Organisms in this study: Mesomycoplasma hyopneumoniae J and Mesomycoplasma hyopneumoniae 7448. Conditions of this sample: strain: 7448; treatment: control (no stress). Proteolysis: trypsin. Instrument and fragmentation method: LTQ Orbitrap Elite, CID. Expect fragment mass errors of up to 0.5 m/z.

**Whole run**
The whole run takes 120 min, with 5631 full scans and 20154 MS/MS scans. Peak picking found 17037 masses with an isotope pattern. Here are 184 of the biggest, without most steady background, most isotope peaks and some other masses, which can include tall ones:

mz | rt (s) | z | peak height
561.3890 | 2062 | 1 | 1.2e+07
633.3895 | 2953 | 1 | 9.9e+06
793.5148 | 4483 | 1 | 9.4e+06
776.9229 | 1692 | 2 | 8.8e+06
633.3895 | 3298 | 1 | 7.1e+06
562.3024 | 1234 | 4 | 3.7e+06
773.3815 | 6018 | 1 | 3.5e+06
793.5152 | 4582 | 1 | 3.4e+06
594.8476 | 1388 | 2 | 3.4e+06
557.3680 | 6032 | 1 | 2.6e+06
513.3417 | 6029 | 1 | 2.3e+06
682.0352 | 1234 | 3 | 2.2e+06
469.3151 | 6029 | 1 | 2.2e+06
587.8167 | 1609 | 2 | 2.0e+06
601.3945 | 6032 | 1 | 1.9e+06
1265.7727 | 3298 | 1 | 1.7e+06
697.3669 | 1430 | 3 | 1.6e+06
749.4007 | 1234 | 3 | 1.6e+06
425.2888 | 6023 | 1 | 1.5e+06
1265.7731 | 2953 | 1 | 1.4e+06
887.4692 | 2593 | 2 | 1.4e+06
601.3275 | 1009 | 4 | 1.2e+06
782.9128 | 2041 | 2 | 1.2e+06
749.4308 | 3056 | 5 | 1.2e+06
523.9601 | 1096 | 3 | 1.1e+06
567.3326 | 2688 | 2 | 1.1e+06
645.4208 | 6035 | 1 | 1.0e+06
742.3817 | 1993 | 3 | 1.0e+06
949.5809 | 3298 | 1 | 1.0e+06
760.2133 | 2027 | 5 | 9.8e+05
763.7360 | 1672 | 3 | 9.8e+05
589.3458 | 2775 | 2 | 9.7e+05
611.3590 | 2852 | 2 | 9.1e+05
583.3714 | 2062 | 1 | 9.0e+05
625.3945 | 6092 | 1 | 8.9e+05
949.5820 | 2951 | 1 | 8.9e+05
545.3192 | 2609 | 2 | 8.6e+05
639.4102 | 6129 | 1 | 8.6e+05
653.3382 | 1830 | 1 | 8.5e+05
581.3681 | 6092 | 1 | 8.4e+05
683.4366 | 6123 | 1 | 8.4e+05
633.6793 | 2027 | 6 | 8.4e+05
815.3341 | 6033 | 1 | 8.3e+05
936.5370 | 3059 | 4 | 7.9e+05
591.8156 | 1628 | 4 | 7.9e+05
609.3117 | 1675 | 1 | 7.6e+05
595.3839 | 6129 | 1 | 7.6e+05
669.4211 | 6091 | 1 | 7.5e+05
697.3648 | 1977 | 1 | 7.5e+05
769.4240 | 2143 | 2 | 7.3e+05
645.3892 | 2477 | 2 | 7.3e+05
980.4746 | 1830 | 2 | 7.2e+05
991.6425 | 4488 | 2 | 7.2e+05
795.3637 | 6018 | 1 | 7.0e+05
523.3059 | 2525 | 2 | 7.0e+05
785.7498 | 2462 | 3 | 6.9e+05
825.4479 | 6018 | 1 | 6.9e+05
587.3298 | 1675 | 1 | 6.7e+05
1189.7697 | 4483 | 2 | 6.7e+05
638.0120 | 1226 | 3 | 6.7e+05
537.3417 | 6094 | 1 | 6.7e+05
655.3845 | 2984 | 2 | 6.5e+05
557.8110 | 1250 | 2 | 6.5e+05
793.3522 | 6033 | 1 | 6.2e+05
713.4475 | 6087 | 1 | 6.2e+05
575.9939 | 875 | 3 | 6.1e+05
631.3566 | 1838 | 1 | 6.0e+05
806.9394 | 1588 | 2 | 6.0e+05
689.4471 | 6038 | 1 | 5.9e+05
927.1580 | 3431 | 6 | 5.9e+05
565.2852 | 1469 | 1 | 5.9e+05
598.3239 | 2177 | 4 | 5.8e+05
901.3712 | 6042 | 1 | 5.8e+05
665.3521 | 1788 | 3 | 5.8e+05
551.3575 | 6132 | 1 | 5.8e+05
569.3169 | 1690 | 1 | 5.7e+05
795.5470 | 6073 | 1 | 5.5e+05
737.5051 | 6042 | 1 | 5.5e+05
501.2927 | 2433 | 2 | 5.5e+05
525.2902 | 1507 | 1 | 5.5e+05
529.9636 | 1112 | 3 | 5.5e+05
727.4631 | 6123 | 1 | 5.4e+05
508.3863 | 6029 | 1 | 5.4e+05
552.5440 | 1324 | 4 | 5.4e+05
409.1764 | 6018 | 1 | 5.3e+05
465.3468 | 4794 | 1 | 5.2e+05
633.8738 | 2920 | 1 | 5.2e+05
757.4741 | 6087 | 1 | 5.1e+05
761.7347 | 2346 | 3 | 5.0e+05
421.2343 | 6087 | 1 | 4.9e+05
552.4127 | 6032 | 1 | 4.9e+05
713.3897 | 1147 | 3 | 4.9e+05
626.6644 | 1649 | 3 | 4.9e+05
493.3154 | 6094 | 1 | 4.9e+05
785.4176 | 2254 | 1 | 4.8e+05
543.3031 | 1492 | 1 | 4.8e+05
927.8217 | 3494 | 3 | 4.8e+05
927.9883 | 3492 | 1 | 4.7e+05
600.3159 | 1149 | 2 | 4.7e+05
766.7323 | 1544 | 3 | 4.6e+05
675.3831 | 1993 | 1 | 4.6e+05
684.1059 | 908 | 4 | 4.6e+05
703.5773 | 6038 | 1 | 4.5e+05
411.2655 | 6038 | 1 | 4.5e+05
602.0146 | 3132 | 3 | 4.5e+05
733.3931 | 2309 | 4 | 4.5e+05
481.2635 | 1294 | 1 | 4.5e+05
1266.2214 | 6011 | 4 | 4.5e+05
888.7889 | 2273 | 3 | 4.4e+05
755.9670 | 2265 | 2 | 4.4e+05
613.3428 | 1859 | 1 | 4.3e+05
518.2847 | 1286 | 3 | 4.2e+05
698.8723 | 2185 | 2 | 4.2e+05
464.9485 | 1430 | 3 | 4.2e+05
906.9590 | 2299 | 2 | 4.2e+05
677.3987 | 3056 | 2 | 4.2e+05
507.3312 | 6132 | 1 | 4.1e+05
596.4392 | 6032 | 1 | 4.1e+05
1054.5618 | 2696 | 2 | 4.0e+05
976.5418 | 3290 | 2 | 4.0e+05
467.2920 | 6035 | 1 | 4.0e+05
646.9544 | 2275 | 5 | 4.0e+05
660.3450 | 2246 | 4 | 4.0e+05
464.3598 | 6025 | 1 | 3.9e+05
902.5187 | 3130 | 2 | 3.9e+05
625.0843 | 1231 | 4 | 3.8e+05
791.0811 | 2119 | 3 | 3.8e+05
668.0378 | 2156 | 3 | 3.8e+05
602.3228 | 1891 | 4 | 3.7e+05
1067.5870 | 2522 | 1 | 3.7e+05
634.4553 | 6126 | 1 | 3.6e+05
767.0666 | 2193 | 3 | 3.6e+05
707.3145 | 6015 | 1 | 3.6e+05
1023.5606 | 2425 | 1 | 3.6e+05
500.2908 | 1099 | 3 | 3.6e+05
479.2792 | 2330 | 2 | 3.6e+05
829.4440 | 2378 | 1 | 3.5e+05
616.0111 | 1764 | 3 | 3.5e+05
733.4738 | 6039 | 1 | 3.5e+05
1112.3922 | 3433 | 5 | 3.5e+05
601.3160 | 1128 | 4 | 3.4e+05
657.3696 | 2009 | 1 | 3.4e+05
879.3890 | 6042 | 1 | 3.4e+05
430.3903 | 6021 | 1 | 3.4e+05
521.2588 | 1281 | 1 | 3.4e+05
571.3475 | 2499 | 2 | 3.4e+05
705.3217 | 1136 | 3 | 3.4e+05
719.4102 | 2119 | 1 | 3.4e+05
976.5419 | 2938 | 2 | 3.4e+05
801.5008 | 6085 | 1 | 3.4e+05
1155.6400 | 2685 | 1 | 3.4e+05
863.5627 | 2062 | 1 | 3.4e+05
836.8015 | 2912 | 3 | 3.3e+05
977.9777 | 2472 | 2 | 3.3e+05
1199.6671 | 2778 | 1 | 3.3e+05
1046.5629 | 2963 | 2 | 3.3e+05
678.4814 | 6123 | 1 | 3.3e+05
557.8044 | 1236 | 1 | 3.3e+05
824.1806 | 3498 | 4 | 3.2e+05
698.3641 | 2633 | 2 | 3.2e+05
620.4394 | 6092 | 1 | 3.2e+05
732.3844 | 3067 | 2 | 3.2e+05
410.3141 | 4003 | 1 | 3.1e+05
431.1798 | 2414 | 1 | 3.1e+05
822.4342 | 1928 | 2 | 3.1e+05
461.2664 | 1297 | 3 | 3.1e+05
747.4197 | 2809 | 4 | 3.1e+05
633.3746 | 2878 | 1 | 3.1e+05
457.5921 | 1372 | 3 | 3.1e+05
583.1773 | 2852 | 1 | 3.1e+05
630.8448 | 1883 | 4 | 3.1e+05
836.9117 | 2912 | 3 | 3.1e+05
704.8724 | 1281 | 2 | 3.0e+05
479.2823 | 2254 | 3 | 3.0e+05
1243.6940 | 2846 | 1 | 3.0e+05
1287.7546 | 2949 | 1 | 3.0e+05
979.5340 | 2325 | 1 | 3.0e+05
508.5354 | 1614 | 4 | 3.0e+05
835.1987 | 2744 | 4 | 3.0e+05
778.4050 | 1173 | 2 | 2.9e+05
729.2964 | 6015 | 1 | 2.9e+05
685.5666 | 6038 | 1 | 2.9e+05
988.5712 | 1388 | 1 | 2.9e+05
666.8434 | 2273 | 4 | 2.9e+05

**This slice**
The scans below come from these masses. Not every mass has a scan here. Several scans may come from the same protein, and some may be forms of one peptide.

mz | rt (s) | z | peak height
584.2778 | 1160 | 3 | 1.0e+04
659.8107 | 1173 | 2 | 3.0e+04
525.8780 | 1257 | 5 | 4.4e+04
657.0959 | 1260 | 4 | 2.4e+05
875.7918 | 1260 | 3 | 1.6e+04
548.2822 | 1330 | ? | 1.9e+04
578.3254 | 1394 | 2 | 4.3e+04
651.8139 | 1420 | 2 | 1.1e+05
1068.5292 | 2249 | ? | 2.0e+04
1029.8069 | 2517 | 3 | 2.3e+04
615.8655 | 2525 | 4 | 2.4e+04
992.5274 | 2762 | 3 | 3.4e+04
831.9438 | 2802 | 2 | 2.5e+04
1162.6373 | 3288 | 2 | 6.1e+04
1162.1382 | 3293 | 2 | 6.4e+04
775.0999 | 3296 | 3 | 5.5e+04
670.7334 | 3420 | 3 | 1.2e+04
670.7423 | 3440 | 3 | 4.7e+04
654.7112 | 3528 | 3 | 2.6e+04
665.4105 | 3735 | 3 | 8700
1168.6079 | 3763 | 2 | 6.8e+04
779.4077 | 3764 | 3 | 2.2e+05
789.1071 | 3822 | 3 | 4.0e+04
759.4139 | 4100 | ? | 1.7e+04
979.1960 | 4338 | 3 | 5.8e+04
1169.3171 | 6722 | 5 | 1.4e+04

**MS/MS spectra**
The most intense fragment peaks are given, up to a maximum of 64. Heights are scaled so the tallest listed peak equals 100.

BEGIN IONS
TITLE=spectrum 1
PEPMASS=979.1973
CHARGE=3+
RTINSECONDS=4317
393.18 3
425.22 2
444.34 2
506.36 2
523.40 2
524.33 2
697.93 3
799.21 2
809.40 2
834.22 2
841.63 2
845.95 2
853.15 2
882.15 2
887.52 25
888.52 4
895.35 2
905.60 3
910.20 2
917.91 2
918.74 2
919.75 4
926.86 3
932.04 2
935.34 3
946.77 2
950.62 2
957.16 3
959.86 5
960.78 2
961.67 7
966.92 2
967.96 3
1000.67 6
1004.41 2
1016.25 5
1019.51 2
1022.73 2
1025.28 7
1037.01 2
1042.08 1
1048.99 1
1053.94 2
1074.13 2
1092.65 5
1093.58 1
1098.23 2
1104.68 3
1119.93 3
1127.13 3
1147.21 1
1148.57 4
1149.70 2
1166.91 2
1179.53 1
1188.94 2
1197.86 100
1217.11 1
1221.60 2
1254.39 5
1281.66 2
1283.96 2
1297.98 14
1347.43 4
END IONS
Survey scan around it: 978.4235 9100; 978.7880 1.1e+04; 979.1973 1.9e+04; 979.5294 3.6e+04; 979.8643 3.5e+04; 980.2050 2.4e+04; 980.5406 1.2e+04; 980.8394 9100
First choice: EIVSLPIFDNFDFRELIPVSNPFVK (90%)
Protein: Prolipoprotein p65 (MHP7448_0656, Q4A771)
Marked peaks:
393.18,y3
444.34,y8 2+
524.33,b5-H2O
887.52,y8
888.52,y8 isotope
961.67,y16 2+
1000.67,y9
1025.28,b17 2+
1092.65,y18 2+
1197.86,y20 2+
1254.39,y21 2+
1297.98,y22 2+
1347.43,y23 2+

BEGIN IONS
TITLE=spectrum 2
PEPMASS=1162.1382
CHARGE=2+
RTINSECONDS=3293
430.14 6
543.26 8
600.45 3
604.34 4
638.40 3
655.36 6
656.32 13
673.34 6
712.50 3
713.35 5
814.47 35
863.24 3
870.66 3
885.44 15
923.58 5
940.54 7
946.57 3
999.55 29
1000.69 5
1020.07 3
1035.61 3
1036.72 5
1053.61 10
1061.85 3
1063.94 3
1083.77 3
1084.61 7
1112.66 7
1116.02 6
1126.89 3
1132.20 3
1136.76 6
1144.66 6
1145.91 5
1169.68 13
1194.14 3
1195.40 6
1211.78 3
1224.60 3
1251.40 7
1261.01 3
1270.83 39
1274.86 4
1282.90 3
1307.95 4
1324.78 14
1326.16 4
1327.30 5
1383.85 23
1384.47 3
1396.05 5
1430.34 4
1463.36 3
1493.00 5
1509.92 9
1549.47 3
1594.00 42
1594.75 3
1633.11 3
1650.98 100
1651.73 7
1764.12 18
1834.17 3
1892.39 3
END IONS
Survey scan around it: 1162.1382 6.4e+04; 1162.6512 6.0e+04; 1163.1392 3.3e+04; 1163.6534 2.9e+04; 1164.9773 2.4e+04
First choice: LGNFGAIGPIITGINAPINDLSR (99%)
Protein: Phosphate acetyltransferase (pta, Q4A7L4)
Marked peaks:
543.26,b6-NH3
604.34,y5
655.36,b7-H2O
656.32,b7-NH3
673.34,b7
712.50,b8-H2O
713.35,b8-NH3
814.47,y7
885.44,y8
923.58,b10-NH3
940.54,b10
946.57,y19 2+
999.55,y9
1000.69,y9 isotope
1020.07,y20 2+
1035.61,b11-H2O
1036.72,b11-NH3
1053.61,b11
1112.66,y10
1136.76,b12-H2O
1169.68,y11
1211.78,b13
1270.83,y12
1324.78,b14
1383.85,y13
1493.00,b16-NH3
1509.92,b16
1594.00,y15
1650.98,y16
1764.12,y17
1834.17,b19

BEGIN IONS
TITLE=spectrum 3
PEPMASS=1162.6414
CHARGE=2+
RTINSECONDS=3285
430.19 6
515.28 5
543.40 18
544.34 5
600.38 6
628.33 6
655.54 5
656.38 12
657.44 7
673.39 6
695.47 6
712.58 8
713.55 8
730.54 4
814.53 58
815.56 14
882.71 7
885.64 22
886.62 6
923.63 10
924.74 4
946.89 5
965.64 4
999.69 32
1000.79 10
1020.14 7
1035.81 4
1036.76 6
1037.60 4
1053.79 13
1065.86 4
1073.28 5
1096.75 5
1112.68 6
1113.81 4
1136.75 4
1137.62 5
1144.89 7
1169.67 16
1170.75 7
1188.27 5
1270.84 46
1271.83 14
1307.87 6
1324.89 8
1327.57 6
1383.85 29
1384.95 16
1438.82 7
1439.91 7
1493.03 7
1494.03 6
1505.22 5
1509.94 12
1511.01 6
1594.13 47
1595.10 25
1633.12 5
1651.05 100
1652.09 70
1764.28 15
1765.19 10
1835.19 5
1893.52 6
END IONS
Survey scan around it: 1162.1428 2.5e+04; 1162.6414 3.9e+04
First choice: LGNFGAIGPIITGINAPINDLSR selected as M+1 (90%)
Protein: Phosphate acetyltransferase (pta, Q4A7L4)
Marked peaks:
543.40,b6-NH3
544.34,b6-NH3 isotope
655.54,b7-H2O
656.38,b7-NH3
673.39,b7
712.58,b8-H2O
730.54,b8
814.53,y7
815.56,y7 isotope
882.71,y17 2+
885.64,y8
886.62,y8 isotope
923.63,b10-NH3
924.74,b10-NH3 isotope
946.89,y19 2+
999.69,y9
1000.79,y9 isotope
1020.14,y20 2+
1035.81,b11-H2O
1036.76,b11-NH3
1037.60,b11-NH3 isotope
1053.79,b11
1096.75,y22-H2O 2+
1112.68,y10
1113.81,y10 isotope
1136.75,b12-H2O
1169.67,y11
1170.75,y11 isotope
1270.84,y12
1271.83,y12 isotope
1307.87,b14-NH3
1324.89,b14
1383.85,y13
1384.95,y13 isotope
1438.82,b15
1439.91,b15 isotope
1493.03,b16-NH3
1494.03,b16-NH3 isotope
1509.94,b16
1511.01,b16 isotope
1594.13,y15
1595.10,y15 isotope
1633.12,y16-H2O
1651.05,y16
1652.09,y16 isotope
1764.28,y17
1765.19,y17 isotope
1835.19,y18

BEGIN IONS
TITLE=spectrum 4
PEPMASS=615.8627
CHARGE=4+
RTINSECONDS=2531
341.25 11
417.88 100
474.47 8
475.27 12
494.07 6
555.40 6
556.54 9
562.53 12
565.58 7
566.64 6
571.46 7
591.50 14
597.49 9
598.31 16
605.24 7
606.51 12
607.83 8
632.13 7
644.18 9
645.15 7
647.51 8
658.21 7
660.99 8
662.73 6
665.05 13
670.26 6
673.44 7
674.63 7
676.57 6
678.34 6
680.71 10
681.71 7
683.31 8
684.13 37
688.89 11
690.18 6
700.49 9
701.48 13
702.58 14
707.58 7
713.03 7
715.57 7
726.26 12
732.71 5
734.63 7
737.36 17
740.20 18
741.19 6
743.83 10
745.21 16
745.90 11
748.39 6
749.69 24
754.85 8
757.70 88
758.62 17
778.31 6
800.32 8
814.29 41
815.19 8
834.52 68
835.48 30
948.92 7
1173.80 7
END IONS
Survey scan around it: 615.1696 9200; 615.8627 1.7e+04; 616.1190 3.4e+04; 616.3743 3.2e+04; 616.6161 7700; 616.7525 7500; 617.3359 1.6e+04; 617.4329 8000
First choice: NLIKPLKGEFLIFLPGDAHLPK (99%)
Protein: YhcH/YjgK/YiaL family protein (MHP7448_0244, Q4A8C1)
Marked peaks:
341.25,b3
417.88,y8 2+
474.47,y9 2+
565.58,y5
660.99,y12 2+
665.05,y18 3+
684.13,b12 2+
734.63,y13 2+
737.36,y7
740.20,b20 3+
745.21,y20 3+
757.70,b13 2+
814.29,b14 2+
834.52,y8
835.48,y8 isotope
1173.80,y21 2+

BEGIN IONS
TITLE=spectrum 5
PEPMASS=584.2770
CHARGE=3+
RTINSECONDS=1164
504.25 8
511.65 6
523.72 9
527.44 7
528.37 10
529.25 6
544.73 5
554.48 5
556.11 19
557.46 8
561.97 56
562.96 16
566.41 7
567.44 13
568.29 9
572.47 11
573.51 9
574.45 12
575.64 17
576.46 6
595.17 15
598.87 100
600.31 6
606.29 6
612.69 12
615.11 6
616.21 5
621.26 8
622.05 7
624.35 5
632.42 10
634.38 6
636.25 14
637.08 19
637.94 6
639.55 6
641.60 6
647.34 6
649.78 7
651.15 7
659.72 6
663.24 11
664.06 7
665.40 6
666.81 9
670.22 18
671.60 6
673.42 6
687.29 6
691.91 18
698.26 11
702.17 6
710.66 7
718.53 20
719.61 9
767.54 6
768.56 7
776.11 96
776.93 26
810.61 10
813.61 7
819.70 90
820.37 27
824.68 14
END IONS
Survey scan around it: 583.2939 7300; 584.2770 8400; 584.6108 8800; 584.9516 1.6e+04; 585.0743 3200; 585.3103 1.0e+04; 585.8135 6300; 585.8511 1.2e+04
First choice: ISDYSEKDDVAFYAK (99%)
Protein: YhcH/YjgK/YiaL family protein (MHP7448_0244, Q4A8C1)
Marked peaks:
698.26,y6
718.53,y12 2+
776.11,y13 2+
819.70,y14 2+

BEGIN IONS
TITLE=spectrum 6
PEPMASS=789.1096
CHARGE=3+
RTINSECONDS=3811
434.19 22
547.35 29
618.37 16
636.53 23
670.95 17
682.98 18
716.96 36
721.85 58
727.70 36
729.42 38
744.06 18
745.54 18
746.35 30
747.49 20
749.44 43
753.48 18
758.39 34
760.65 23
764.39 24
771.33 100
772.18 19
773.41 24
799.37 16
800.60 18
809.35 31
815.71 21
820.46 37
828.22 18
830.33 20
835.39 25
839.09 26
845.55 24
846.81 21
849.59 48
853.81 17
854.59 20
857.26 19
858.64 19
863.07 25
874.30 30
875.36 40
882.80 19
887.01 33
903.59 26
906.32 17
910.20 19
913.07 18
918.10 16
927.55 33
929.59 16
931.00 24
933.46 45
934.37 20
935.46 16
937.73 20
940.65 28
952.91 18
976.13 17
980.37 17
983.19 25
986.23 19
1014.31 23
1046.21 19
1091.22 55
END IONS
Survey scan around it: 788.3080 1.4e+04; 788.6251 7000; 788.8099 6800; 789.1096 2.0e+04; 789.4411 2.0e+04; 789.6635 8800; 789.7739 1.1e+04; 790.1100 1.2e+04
First choice: ALPLLQIALDNQSIQEAIESAK (99%)
Protein: 3-hexulose-6-phosphate synthase (sgaH, Q4A7T3)
Marked peaks:
434.19,y4
547.35,y5
618.37,y6 or b6-H2O
716.96,y13 2+
746.35,b14 2+
749.44,b7
773.41,y14 2+
809.35,y15 2+
820.46,b8
874.30,b16 2+
875.36,y8
910.20,b17 2+
929.59,y17 2+
933.46,b9
934.37,b9 isotope
986.23,y18 2+
1091.22,y20 2+

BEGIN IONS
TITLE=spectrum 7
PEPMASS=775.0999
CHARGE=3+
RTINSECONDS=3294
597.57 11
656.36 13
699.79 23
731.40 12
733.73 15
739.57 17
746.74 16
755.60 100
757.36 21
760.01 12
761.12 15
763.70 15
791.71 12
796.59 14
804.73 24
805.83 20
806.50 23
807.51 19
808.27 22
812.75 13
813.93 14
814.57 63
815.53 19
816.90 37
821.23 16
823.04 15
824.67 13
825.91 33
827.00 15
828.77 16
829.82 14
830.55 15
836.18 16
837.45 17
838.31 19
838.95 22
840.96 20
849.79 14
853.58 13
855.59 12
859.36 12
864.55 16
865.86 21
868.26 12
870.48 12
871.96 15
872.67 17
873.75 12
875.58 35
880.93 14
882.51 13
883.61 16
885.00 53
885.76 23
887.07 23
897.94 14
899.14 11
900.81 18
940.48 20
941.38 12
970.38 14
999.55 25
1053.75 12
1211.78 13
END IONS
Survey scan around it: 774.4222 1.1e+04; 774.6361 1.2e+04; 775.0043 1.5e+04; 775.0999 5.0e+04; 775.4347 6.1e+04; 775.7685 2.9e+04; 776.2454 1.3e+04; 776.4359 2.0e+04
The same neutral mass as scan 2, at another charge and at about the same time. Shared peaks include scan 2's b10, b11, b13, y7 and y9.
First choice: LGNFGAIGPIITGINAPINDLSR (90%)
Protein: Phosphate acetyltransferase (pta, Q4A7L4)
Marked peaks:
755.60,b16 2+
814.57,y7
815.53,y7 isotope
825.91,y16 2+
882.51,y17 2+
940.48,b10
941.38,b10 isotope
999.55,y9
1053.75,b11
1211.78,b13

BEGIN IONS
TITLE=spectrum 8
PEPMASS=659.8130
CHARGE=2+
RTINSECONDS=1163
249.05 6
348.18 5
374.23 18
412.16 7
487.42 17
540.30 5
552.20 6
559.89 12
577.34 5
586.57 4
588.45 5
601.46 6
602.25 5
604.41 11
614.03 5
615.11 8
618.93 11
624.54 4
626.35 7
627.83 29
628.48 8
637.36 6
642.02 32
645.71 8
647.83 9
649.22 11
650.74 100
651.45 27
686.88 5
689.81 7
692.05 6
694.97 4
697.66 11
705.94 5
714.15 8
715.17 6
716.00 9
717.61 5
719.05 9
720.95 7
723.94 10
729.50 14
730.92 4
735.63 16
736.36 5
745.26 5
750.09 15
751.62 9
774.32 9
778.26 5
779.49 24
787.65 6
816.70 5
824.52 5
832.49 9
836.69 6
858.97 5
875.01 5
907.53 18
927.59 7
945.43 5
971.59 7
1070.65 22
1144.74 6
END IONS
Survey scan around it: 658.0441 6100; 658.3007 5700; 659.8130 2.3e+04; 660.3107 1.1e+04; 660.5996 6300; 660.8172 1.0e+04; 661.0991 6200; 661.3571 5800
First choice: M[Oxidation]TYQEYLQAR (99%)
Protein: Phosphate acetyltransferase (pta, Q4A7L4)
Marked peaks:
249.05,b2
374.23,y3
412.16,b3
487.42,y4
540.30,b4
586.57,y9 2+
650.74,p-H2O 2+
779.49,y6
832.49,b6
907.53,y7
927.59,b7-H2O
945.43,b7
1070.65,y8
1144.74,b9

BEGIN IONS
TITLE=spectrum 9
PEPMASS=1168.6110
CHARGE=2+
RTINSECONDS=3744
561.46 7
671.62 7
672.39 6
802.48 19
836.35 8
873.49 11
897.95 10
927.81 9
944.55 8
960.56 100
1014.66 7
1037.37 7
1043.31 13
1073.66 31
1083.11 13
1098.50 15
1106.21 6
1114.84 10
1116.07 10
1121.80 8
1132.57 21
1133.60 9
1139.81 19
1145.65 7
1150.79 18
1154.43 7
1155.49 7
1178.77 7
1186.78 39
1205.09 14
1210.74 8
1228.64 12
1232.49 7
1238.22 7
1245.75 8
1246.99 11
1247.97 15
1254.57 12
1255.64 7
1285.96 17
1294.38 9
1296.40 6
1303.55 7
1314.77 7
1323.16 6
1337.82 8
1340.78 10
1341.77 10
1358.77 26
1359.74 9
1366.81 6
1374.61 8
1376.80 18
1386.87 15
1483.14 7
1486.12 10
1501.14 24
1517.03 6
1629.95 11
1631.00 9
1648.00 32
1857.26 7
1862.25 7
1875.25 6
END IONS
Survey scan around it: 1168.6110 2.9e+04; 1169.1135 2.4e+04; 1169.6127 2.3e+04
First choice: GSTTQDVFNTVLISALQVEEGK (99%)
Protein: Phosphate acetyltransferase (pta, Q4A7L4)
Marked peaks:
561.46,y5
802.48,y7
836.35,b8
873.49,y8
960.56,y9
1073.66,y10
1132.57,b11-H2O
1186.78,y11
1245.75,b12-H2O
1285.96,y12
1358.77,b13-H2O
1376.80,b13
1386.87,y13
1629.95,b16-H2O or y15-H2O
1648.00,y15
1875.25,b18

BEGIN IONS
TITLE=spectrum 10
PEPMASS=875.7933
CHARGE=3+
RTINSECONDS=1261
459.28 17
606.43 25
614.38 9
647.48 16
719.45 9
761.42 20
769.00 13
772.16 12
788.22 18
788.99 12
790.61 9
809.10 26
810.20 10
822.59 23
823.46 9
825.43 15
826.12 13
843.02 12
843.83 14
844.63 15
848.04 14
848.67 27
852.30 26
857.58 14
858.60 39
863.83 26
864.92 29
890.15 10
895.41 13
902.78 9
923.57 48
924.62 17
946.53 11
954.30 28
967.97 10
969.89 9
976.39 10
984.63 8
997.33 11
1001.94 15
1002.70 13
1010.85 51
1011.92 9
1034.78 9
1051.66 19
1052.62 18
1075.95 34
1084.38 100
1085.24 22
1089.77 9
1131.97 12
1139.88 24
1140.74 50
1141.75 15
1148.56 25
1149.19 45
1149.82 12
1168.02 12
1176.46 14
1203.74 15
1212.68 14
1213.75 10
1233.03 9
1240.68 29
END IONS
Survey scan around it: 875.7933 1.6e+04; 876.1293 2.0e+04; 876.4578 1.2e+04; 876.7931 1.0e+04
First choice: SNKEFLEKLNENKQTSEFIAQK (99%)
Protein: Prolipoprotein p65 (MHP7448_0656, Q4A771)
Marked peaks:
459.28,b4
606.43,y5
647.48,y11 2+
719.45,b6
769.00,y13 2+
788.22,b13 2+
822.59,y7
823.46,y7 isotope
825.43,y14 2+
852.30,b14 2+
902.78,b15 2+
923.57,y8
924.62,y8 isotope
954.30,y16 2+
1010.85,y17 2+ or b17 2+
1051.66,y9
1084.38,y18 2+ or b18 2+
1089.77,b9
1140.74,b19 2+
1176.46,b20 2+
1203.74,b10
1212.68,y20 2+

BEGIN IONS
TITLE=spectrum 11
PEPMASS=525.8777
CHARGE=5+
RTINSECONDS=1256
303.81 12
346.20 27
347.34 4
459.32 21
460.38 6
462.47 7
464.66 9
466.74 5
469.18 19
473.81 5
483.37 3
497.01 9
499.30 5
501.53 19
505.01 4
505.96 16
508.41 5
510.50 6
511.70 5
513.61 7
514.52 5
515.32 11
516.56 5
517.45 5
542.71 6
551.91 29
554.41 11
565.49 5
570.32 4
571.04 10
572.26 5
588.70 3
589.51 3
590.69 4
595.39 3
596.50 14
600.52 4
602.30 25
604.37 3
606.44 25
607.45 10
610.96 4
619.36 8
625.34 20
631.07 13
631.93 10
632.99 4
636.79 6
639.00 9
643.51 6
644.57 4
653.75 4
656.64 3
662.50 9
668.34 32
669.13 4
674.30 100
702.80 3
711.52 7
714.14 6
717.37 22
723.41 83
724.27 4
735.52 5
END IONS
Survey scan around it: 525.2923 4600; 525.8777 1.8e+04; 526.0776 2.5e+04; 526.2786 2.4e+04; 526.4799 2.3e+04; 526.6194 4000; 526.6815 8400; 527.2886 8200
First choice: SNKEFLEKLNENKQTSEFIAQK (90%)
Protein: Prolipoprotein p65 (MHP7448_0656, Q4A771)
Marked peaks:
303.81,b5 2+ or y5 2+
346.20,y3
459.32,y4 or b4
602.30,b10 2+ or b15 3+
606.44,y5
607.45,y5 isotope
674.30,y17 3+ or b17 3+
723.41,y18 3+ or b18 3+
735.52,y6

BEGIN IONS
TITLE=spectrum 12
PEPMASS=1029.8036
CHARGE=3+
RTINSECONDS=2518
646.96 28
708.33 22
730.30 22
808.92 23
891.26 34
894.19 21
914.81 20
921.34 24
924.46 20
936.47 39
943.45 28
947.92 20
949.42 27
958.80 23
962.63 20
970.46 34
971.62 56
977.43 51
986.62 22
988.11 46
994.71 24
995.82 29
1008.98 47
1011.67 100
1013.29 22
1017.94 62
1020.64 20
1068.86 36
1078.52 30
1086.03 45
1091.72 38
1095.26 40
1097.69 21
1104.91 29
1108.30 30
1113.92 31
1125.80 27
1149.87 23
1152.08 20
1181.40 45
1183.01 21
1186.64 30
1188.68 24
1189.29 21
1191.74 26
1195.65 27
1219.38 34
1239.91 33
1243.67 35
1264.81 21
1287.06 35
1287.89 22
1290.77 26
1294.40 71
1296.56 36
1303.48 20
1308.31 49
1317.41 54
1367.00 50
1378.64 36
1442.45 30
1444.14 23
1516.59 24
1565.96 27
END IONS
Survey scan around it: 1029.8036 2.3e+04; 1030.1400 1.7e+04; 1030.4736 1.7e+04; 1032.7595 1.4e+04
First choice: NSDNNYEIQLDEATTNTNLNNEDFGLK selected as M+1 (80%); or something else (20%)
Protein: LppA family lipoprotein (MHP7448_0661, Q4A766), if the peptide is right
Marked peaks:
708.33,y6 or b6
891.26,y16 2+
936.47,y8
962.63,b17 2+
1068.86,y19 2+
1078.52,b9
1125.80,y20 2+
1264.81,y11
1378.64,y12

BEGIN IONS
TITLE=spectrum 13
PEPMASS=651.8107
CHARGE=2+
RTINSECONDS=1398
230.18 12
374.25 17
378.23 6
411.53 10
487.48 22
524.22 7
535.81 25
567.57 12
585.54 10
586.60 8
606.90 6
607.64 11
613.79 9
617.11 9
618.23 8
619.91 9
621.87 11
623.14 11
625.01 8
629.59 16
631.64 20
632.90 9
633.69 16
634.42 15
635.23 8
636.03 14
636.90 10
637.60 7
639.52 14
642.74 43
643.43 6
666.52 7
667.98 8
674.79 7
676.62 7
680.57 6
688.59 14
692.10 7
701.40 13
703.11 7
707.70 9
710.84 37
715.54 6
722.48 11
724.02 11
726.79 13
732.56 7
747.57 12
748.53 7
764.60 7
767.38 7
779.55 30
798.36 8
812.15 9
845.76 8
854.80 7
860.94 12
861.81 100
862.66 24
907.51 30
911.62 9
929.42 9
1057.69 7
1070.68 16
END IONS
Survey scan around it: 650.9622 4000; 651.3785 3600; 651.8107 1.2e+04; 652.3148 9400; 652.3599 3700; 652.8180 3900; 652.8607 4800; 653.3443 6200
Against scan 8, this peptide measures about 16.00 Da lighter. Recurring here: scan 8's y3, y4, y6, y7 and y8. Moved by the same mass: that scan's b4 to 524.22, b7 to 929.42.
First choice: MTYQEYLQAR (99%)
Protein: Phosphate acetyltransferase (pta, Q4A7L4)
Marked peaks:
374.25,y3
378.23,b3-H2O
487.48,y4
524.22,b4
535.81,y8 2+
642.74,p-H2O 2+
779.55,y6
798.36,b6-H2O
907.51,y7
911.62,b7-H2O
929.42,b7
1057.69,b8
1070.68,y8

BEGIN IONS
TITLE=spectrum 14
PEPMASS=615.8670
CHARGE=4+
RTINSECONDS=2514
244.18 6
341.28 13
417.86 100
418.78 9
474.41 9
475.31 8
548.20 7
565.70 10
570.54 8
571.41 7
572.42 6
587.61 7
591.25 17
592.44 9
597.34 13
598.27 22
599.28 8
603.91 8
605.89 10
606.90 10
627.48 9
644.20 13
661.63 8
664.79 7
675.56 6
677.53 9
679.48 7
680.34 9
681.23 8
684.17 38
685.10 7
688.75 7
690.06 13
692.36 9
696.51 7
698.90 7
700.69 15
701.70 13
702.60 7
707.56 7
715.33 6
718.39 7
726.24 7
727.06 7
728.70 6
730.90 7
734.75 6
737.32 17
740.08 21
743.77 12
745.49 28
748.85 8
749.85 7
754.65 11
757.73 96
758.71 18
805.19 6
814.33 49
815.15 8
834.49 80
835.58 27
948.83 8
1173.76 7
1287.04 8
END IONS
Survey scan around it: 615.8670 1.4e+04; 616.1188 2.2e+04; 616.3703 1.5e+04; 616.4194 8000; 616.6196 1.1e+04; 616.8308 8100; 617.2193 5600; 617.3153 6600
Same precursor as scan 4 and at about the same time. Recurring here: that scan's b20 3+, y7, y8, y8 2+, y9 2+, y13 2+, y20 3+ and y21 2+.
First choice: NLIKPLKGEFLIFLPGDAHLPK (99%)
Protein: YhcH/YjgK/YiaL family protein (MHP7448_0244, Q4A8C1)
Marked peaks:
244.18,y2
341.28,b3
417.86,y8 2+
474.41,y9 2+
627.48,b11 2+
679.48,b6
680.34,y6
684.17,b12 2+
707.56,y19 3+
734.75,y13 2+
737.32,y7
740.08,b20 3+
745.49,y20 3+
757.73,b13 2+
805.19,b14-H2O 2+
814.33,b14 2+
834.49,y8
835.58,y8 isotope
1173.76,y21 2+

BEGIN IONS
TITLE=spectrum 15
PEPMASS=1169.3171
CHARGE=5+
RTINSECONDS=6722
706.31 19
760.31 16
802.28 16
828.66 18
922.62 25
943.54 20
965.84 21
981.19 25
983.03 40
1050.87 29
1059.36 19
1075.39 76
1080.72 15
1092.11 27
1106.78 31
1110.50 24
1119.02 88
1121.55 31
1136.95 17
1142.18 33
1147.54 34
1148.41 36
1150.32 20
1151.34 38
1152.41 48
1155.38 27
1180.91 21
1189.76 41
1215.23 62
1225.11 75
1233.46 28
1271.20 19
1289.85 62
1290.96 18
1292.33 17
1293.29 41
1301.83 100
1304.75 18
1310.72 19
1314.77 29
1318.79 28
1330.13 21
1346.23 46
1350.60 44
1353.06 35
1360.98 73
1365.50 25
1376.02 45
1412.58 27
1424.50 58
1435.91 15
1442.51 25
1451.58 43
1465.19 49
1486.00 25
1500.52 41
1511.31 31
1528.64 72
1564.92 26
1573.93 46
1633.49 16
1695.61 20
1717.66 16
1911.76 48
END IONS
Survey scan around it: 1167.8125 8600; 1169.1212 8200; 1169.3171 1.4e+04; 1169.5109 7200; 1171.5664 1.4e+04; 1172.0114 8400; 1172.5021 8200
First choice: unidentified

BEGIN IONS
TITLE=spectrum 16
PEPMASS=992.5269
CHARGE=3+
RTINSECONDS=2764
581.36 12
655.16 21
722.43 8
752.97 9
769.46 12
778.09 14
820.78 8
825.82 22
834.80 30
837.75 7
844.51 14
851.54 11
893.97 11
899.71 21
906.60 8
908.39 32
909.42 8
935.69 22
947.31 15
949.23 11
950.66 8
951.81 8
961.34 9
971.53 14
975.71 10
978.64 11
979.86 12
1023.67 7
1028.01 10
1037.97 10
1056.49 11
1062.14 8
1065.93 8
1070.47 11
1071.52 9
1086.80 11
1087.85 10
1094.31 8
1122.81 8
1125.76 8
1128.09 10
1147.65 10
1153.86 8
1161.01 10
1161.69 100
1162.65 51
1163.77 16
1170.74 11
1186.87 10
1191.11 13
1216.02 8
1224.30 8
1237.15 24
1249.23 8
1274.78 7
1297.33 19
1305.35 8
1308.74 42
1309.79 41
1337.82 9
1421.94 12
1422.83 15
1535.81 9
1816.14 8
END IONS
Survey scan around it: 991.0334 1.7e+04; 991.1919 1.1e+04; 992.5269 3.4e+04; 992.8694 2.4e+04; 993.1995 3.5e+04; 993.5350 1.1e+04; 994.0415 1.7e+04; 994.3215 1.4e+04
First choice: [Gln->pyro-Glu]-QKYEVNVGKNANILIFPNLDAGNIGYK (90%)
Protein: Phosphate acetyltransferase (pta, Q4A7L4)
Marked peaks:
581.36,y11 2+
655.16,y12 2+
722.43,y7
778.09,b14 2+
834.80,b15 2+
837.75,y8
844.51,b7
908.39,b16 2+
950.66,y9
1037.97,y19 2+
1070.47,b19 2+
1125.76,b10-H2O
1128.09,b20 2+
1161.69,y11
1162.65,y11 isotope
1305.35,b24 2+
1308.74,y12
1309.79,y12 isotope
1421.94,y13

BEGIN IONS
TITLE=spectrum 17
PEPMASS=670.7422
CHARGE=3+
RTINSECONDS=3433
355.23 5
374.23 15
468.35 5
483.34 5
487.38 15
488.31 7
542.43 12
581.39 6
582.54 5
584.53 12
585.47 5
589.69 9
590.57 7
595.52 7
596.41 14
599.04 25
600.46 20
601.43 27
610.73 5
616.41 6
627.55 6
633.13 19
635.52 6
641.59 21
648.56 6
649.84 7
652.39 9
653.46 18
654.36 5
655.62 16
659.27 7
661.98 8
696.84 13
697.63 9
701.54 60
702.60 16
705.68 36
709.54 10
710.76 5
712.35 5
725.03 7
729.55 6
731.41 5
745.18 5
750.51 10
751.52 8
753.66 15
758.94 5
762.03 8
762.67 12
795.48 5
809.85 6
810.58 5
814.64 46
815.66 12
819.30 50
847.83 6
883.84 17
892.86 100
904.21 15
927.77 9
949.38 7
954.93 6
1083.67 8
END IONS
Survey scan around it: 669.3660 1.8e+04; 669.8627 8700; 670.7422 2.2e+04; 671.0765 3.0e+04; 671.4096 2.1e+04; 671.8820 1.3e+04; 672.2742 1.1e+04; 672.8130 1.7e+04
First choice: ILM[Oxidation]NLKPEQILTLLGLGK (99%)
Protein: Prolipoprotein p65 (MHP7448_0656, Q4A771)
Marked peaks:
374.23,b3 or y4
487.38,y5
542.43,b9 2+
599.04,b10 2+
600.46,y6
601.43,b5
641.59,y12 2+
655.62,b11 2+
701.54,y7
702.60,y7 isotope
705.68,y13 2+
729.55,b6
762.03,y14 2+
762.67,b13 2+
814.64,y8
815.66,y8 isotope
819.30,y15 2+ or b14 2+
892.86,y16 2+
904.21,b16 2+
927.77,y9
1083.67,b9

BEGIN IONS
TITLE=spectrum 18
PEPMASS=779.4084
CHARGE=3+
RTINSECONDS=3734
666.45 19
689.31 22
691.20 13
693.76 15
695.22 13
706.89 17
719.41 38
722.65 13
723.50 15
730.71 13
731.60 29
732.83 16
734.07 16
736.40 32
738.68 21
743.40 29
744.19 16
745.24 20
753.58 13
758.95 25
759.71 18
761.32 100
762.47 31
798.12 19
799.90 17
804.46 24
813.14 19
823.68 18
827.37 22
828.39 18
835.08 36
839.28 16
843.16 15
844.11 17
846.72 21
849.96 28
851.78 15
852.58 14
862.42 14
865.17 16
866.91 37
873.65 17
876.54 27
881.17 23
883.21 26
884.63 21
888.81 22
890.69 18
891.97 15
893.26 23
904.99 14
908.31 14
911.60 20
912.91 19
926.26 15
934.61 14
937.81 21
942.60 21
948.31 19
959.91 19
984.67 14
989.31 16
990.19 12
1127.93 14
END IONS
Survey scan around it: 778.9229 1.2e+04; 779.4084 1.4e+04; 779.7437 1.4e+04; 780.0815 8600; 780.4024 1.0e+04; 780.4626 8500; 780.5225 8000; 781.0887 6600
First choice: GSTTQDVFNTVLISALQVEEGK (60%); or something else (40%)
Protein: Phosphate acetyltransferase (pta, Q4A7L4), if the peptide is right
Marked peaks:
689.31,y6 or b7

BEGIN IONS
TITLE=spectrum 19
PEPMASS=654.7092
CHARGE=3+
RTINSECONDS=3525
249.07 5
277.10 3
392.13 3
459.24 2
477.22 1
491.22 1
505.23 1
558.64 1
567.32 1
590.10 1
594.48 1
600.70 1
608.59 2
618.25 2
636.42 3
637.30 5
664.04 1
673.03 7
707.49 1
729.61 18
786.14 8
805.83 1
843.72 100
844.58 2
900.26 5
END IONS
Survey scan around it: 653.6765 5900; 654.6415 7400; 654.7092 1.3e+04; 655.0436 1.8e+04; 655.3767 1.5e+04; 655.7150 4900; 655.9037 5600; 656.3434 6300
First choice: YIDIIEVGTILLASEGKK (90%)
Protein: 3-hexulose-6-phosphate synthase (sgaH, Q4A7T3)
Marked peaks:
249.07,a2
277.10,b2
392.13,b3
608.59,y12 2+
673.03,y13 2+
729.61,y14 2+
786.14,y15 2+
843.72,y16 2+

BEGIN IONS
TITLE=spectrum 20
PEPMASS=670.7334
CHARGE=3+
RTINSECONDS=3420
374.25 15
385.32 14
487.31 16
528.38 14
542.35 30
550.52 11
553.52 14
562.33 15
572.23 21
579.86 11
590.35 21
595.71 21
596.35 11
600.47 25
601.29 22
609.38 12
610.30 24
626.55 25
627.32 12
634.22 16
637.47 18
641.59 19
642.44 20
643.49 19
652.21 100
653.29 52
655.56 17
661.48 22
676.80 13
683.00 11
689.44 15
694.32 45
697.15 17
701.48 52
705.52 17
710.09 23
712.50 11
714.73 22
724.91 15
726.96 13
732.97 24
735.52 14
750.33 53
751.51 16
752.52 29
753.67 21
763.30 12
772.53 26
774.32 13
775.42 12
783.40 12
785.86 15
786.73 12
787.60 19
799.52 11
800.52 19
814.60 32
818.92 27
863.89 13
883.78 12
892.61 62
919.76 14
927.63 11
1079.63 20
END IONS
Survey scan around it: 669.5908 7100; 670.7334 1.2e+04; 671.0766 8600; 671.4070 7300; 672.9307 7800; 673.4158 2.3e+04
The same precursor as scan 17 and at about the same time. Recurring here: that scan's y5, y6, y7, y8, y9, y12 2+, y13 2+ and y16 2+.
First choice: ILM[Oxidation]NLKPEQILTLLGLGK (90%)
Protein: Prolipoprotein p65 (MHP7448_0656, Q4A771)
Marked peaks:
374.25,y4 or b3
487.31,y5
528.38,y10 2+
542.35,b9 2+
600.47,y6
641.59,y12 2+
655.56,b11 2+
701.48,y7
705.52,y13 2+
814.60,y8
818.92,y15 2+ or b14 2+
892.61,y16 2+
927.63,y9

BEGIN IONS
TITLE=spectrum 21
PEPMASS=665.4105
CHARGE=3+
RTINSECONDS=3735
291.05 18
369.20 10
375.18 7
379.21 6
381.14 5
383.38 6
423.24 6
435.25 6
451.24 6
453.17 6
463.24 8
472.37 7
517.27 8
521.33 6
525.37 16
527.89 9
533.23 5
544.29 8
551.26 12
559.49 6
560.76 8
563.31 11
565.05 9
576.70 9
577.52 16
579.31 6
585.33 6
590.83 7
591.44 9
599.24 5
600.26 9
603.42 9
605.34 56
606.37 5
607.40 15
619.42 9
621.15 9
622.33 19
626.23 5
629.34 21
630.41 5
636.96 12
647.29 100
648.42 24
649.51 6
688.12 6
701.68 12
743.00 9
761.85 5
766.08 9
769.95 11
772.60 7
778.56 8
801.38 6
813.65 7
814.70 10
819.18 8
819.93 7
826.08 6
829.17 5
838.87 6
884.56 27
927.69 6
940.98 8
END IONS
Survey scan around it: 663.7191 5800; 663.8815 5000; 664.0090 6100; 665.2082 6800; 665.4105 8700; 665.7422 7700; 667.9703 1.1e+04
Relative to scan 20, this peptide measures about 15.97 Da lighter. The peaks in common include that scan's y7, y8 and y9. Shifted by that mass, divided by the ion's charge: scan 20's b11 2+ to 647.29, y16 2+ to 884.56.
First choice: ILMNLKPEQILTLLGLGK (99%)
Protein: Prolipoprotein p65 (MHP7448_0656, Q4A771)
Marked peaks:
472.37,b4
525.37,b9-H2O 2+
585.33,b5
647.29,b11 2+
701.68,y7
814.70,y8
819.18,y15 2+
884.56,y16 2+
927.69,y9

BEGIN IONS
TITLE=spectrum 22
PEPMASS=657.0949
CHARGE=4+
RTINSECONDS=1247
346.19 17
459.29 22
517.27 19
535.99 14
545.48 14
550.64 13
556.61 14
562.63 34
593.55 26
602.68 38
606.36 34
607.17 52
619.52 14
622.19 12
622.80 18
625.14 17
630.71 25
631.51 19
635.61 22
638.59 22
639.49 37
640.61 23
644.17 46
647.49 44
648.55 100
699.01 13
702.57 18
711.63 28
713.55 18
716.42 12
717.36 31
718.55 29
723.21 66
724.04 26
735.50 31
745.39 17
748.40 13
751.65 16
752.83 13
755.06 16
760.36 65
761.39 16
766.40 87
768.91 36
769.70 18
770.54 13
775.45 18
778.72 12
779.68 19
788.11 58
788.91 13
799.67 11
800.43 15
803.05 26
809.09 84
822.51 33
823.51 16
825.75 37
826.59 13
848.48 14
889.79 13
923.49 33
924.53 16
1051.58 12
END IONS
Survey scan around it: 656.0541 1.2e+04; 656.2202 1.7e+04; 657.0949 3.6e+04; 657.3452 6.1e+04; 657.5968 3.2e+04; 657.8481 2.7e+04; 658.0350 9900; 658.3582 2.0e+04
The same neutral mass as scan 10, at another charge and at about the same time. The peaks in common include that scan's b13 2+, y7, y8, y9, y11 2+, y13 2+ and y14 2+.
First choice: SNKEFLEKLNENKQTSEFIAQK (99%)
Protein: Prolipoprotein p65 (MHP7448_0656, Q4A771)
Marked peaks:
346.19,y3
459.29,b4 or y4
545.48,b9 2+
606.36,b5 or y5
647.49,y11 2+
723.21,y18 3+ or b18 3+
735.50,y6
766.40,y19 3+
768.91,y13 2+
788.11,b13 2+
809.09,y20 3+
822.51,y7
823.51,y7 isotope
825.75,y14 2+
848.48,b7
889.79,y15 2+
923.49,y8
924.53,y8 isotope
1051.58,y9

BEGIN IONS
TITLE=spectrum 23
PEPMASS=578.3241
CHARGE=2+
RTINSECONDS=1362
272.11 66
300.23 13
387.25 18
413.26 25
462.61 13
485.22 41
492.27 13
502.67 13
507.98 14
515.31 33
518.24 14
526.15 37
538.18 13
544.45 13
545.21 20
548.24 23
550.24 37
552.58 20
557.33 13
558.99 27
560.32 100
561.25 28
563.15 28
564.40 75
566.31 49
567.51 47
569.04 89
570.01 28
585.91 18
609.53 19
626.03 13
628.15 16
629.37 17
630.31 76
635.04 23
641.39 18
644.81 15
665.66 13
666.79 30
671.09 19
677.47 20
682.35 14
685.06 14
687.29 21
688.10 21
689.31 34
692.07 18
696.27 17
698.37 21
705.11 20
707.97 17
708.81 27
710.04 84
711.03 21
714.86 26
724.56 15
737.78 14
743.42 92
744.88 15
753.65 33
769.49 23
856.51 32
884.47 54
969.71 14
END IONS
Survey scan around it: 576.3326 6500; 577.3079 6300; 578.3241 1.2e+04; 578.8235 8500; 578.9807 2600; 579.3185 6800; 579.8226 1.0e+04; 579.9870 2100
First choice: SVLIIDGADPR (99%)
Protein: Phosphate acetyltransferase (pta, Q4A7L4)
Marked peaks:
272.11,y2 or a3
300.23,b3
387.25,y3
413.26,b4
485.22,y9 2+
515.31,y5
569.04,p-H2O 2+
630.31,y6
641.39,b6
698.37,b7
743.42,y7
769.49,b8
856.51,y8
884.47,b9

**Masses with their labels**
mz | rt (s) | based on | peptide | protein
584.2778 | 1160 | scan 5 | ISDYSEKDDVAFYAK | YhcH/YjgK/YiaL family protein (Q4A8C1)
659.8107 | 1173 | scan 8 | M[Oxidation]TYQEYLQAR | pta
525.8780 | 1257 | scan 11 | SNKEFLEKLNENKQTSEFIAQK | Prolipoprotein p65 (Q4A771)
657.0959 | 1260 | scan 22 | SNKEFLEKLNENKQTSEFIAQK | Prolipoprotein p65 (Q4A771)
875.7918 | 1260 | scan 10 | SNKEFLEKLNENKQTSEFIAQK | Prolipoprotein p65 (Q4A771)
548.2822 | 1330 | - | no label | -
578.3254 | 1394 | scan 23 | SVLIIDGADPR | pta
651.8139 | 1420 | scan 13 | MTYQEYLQAR | pta
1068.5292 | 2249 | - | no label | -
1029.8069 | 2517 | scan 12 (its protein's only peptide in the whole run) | NSDNNYEIQLDEATTNTNLNNEDFGLK selected as M+1 (uncertain) | LppA family lipoprotein (Q4A766), if the peptide is right (rests on one peptide)
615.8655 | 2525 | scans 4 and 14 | NLIKPLKGEFLIFLPGDAHLPK | YhcH/YjgK/YiaL family protein (Q4A8C1)
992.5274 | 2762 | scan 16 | [Gln->pyro-Glu]-QKYEVNVGKNANILIFPNLDAGNIGYK | pta
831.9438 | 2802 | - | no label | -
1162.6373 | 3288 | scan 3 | LGNFGAIGPIITGINAPINDLSR selected as M+1 | pta
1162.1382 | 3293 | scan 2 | LGNFGAIGPIITGINAPINDLSR | pta
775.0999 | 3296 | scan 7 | LGNFGAIGPIITGINAPINDLSR | pta
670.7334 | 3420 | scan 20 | ILM[Oxidation]NLKPEQILTLLGLGK | Prolipoprotein p65 (Q4A771)
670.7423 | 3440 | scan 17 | ILM[Oxidation]NLKPEQILTLLGLGK | Prolipoprotein p65 (Q4A771)
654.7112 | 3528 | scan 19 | YIDIIEVGTILLASEGKK | sgaH
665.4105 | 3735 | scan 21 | ILMNLKPEQILTLLGLGK | Prolipoprotein p65 (Q4A771)
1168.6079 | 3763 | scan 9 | GSTTQDVFNTVLISALQVEEGK | pta
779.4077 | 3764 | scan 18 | GSTTQDVFNTVLISALQVEEGK (uncertain) | pta, if the peptide is right
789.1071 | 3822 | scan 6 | ALPLLQIALDNQSIQEAIESAK | sgaH
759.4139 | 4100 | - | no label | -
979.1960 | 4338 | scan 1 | EIVSLPIFDNFDFRELIPVSNPFVK | Prolipoprotein p65 (Q4A771)
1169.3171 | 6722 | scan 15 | no label | -

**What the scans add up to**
- Scans 1, 10, 11, 17, 20, 21 and 22: 3 peptides of Prolipoprotein p65 (MHP7448_0656, Q4A771). These scans cover residues 384-405, 429-453 and 548-565 of its 627 residues.
- Scans 2, 3, 7, 8, 9, 13, 16 and 23: 5 peptides of Phosphate acetyltransferase (pta, Q4A7L4). These scans cover residues 1-10, 22-32, 242-268 and 273-317 of its 317 residues. Scan 18 may belong here too.
- Scans 4, 5 and 14: 2 peptides of YhcH/YjgK/YiaL family protein (MHP7448_0244, Q4A8C1). These scans cover residues 94-108 and 113-134 of its 151 residues.
- Scans 6 and 19: 2 peptides of 3-hexulose-6-phosphate synthase (sgaH, Q4A7T3). These scans cover residues 2-23 and 28-45 of its 222 residues.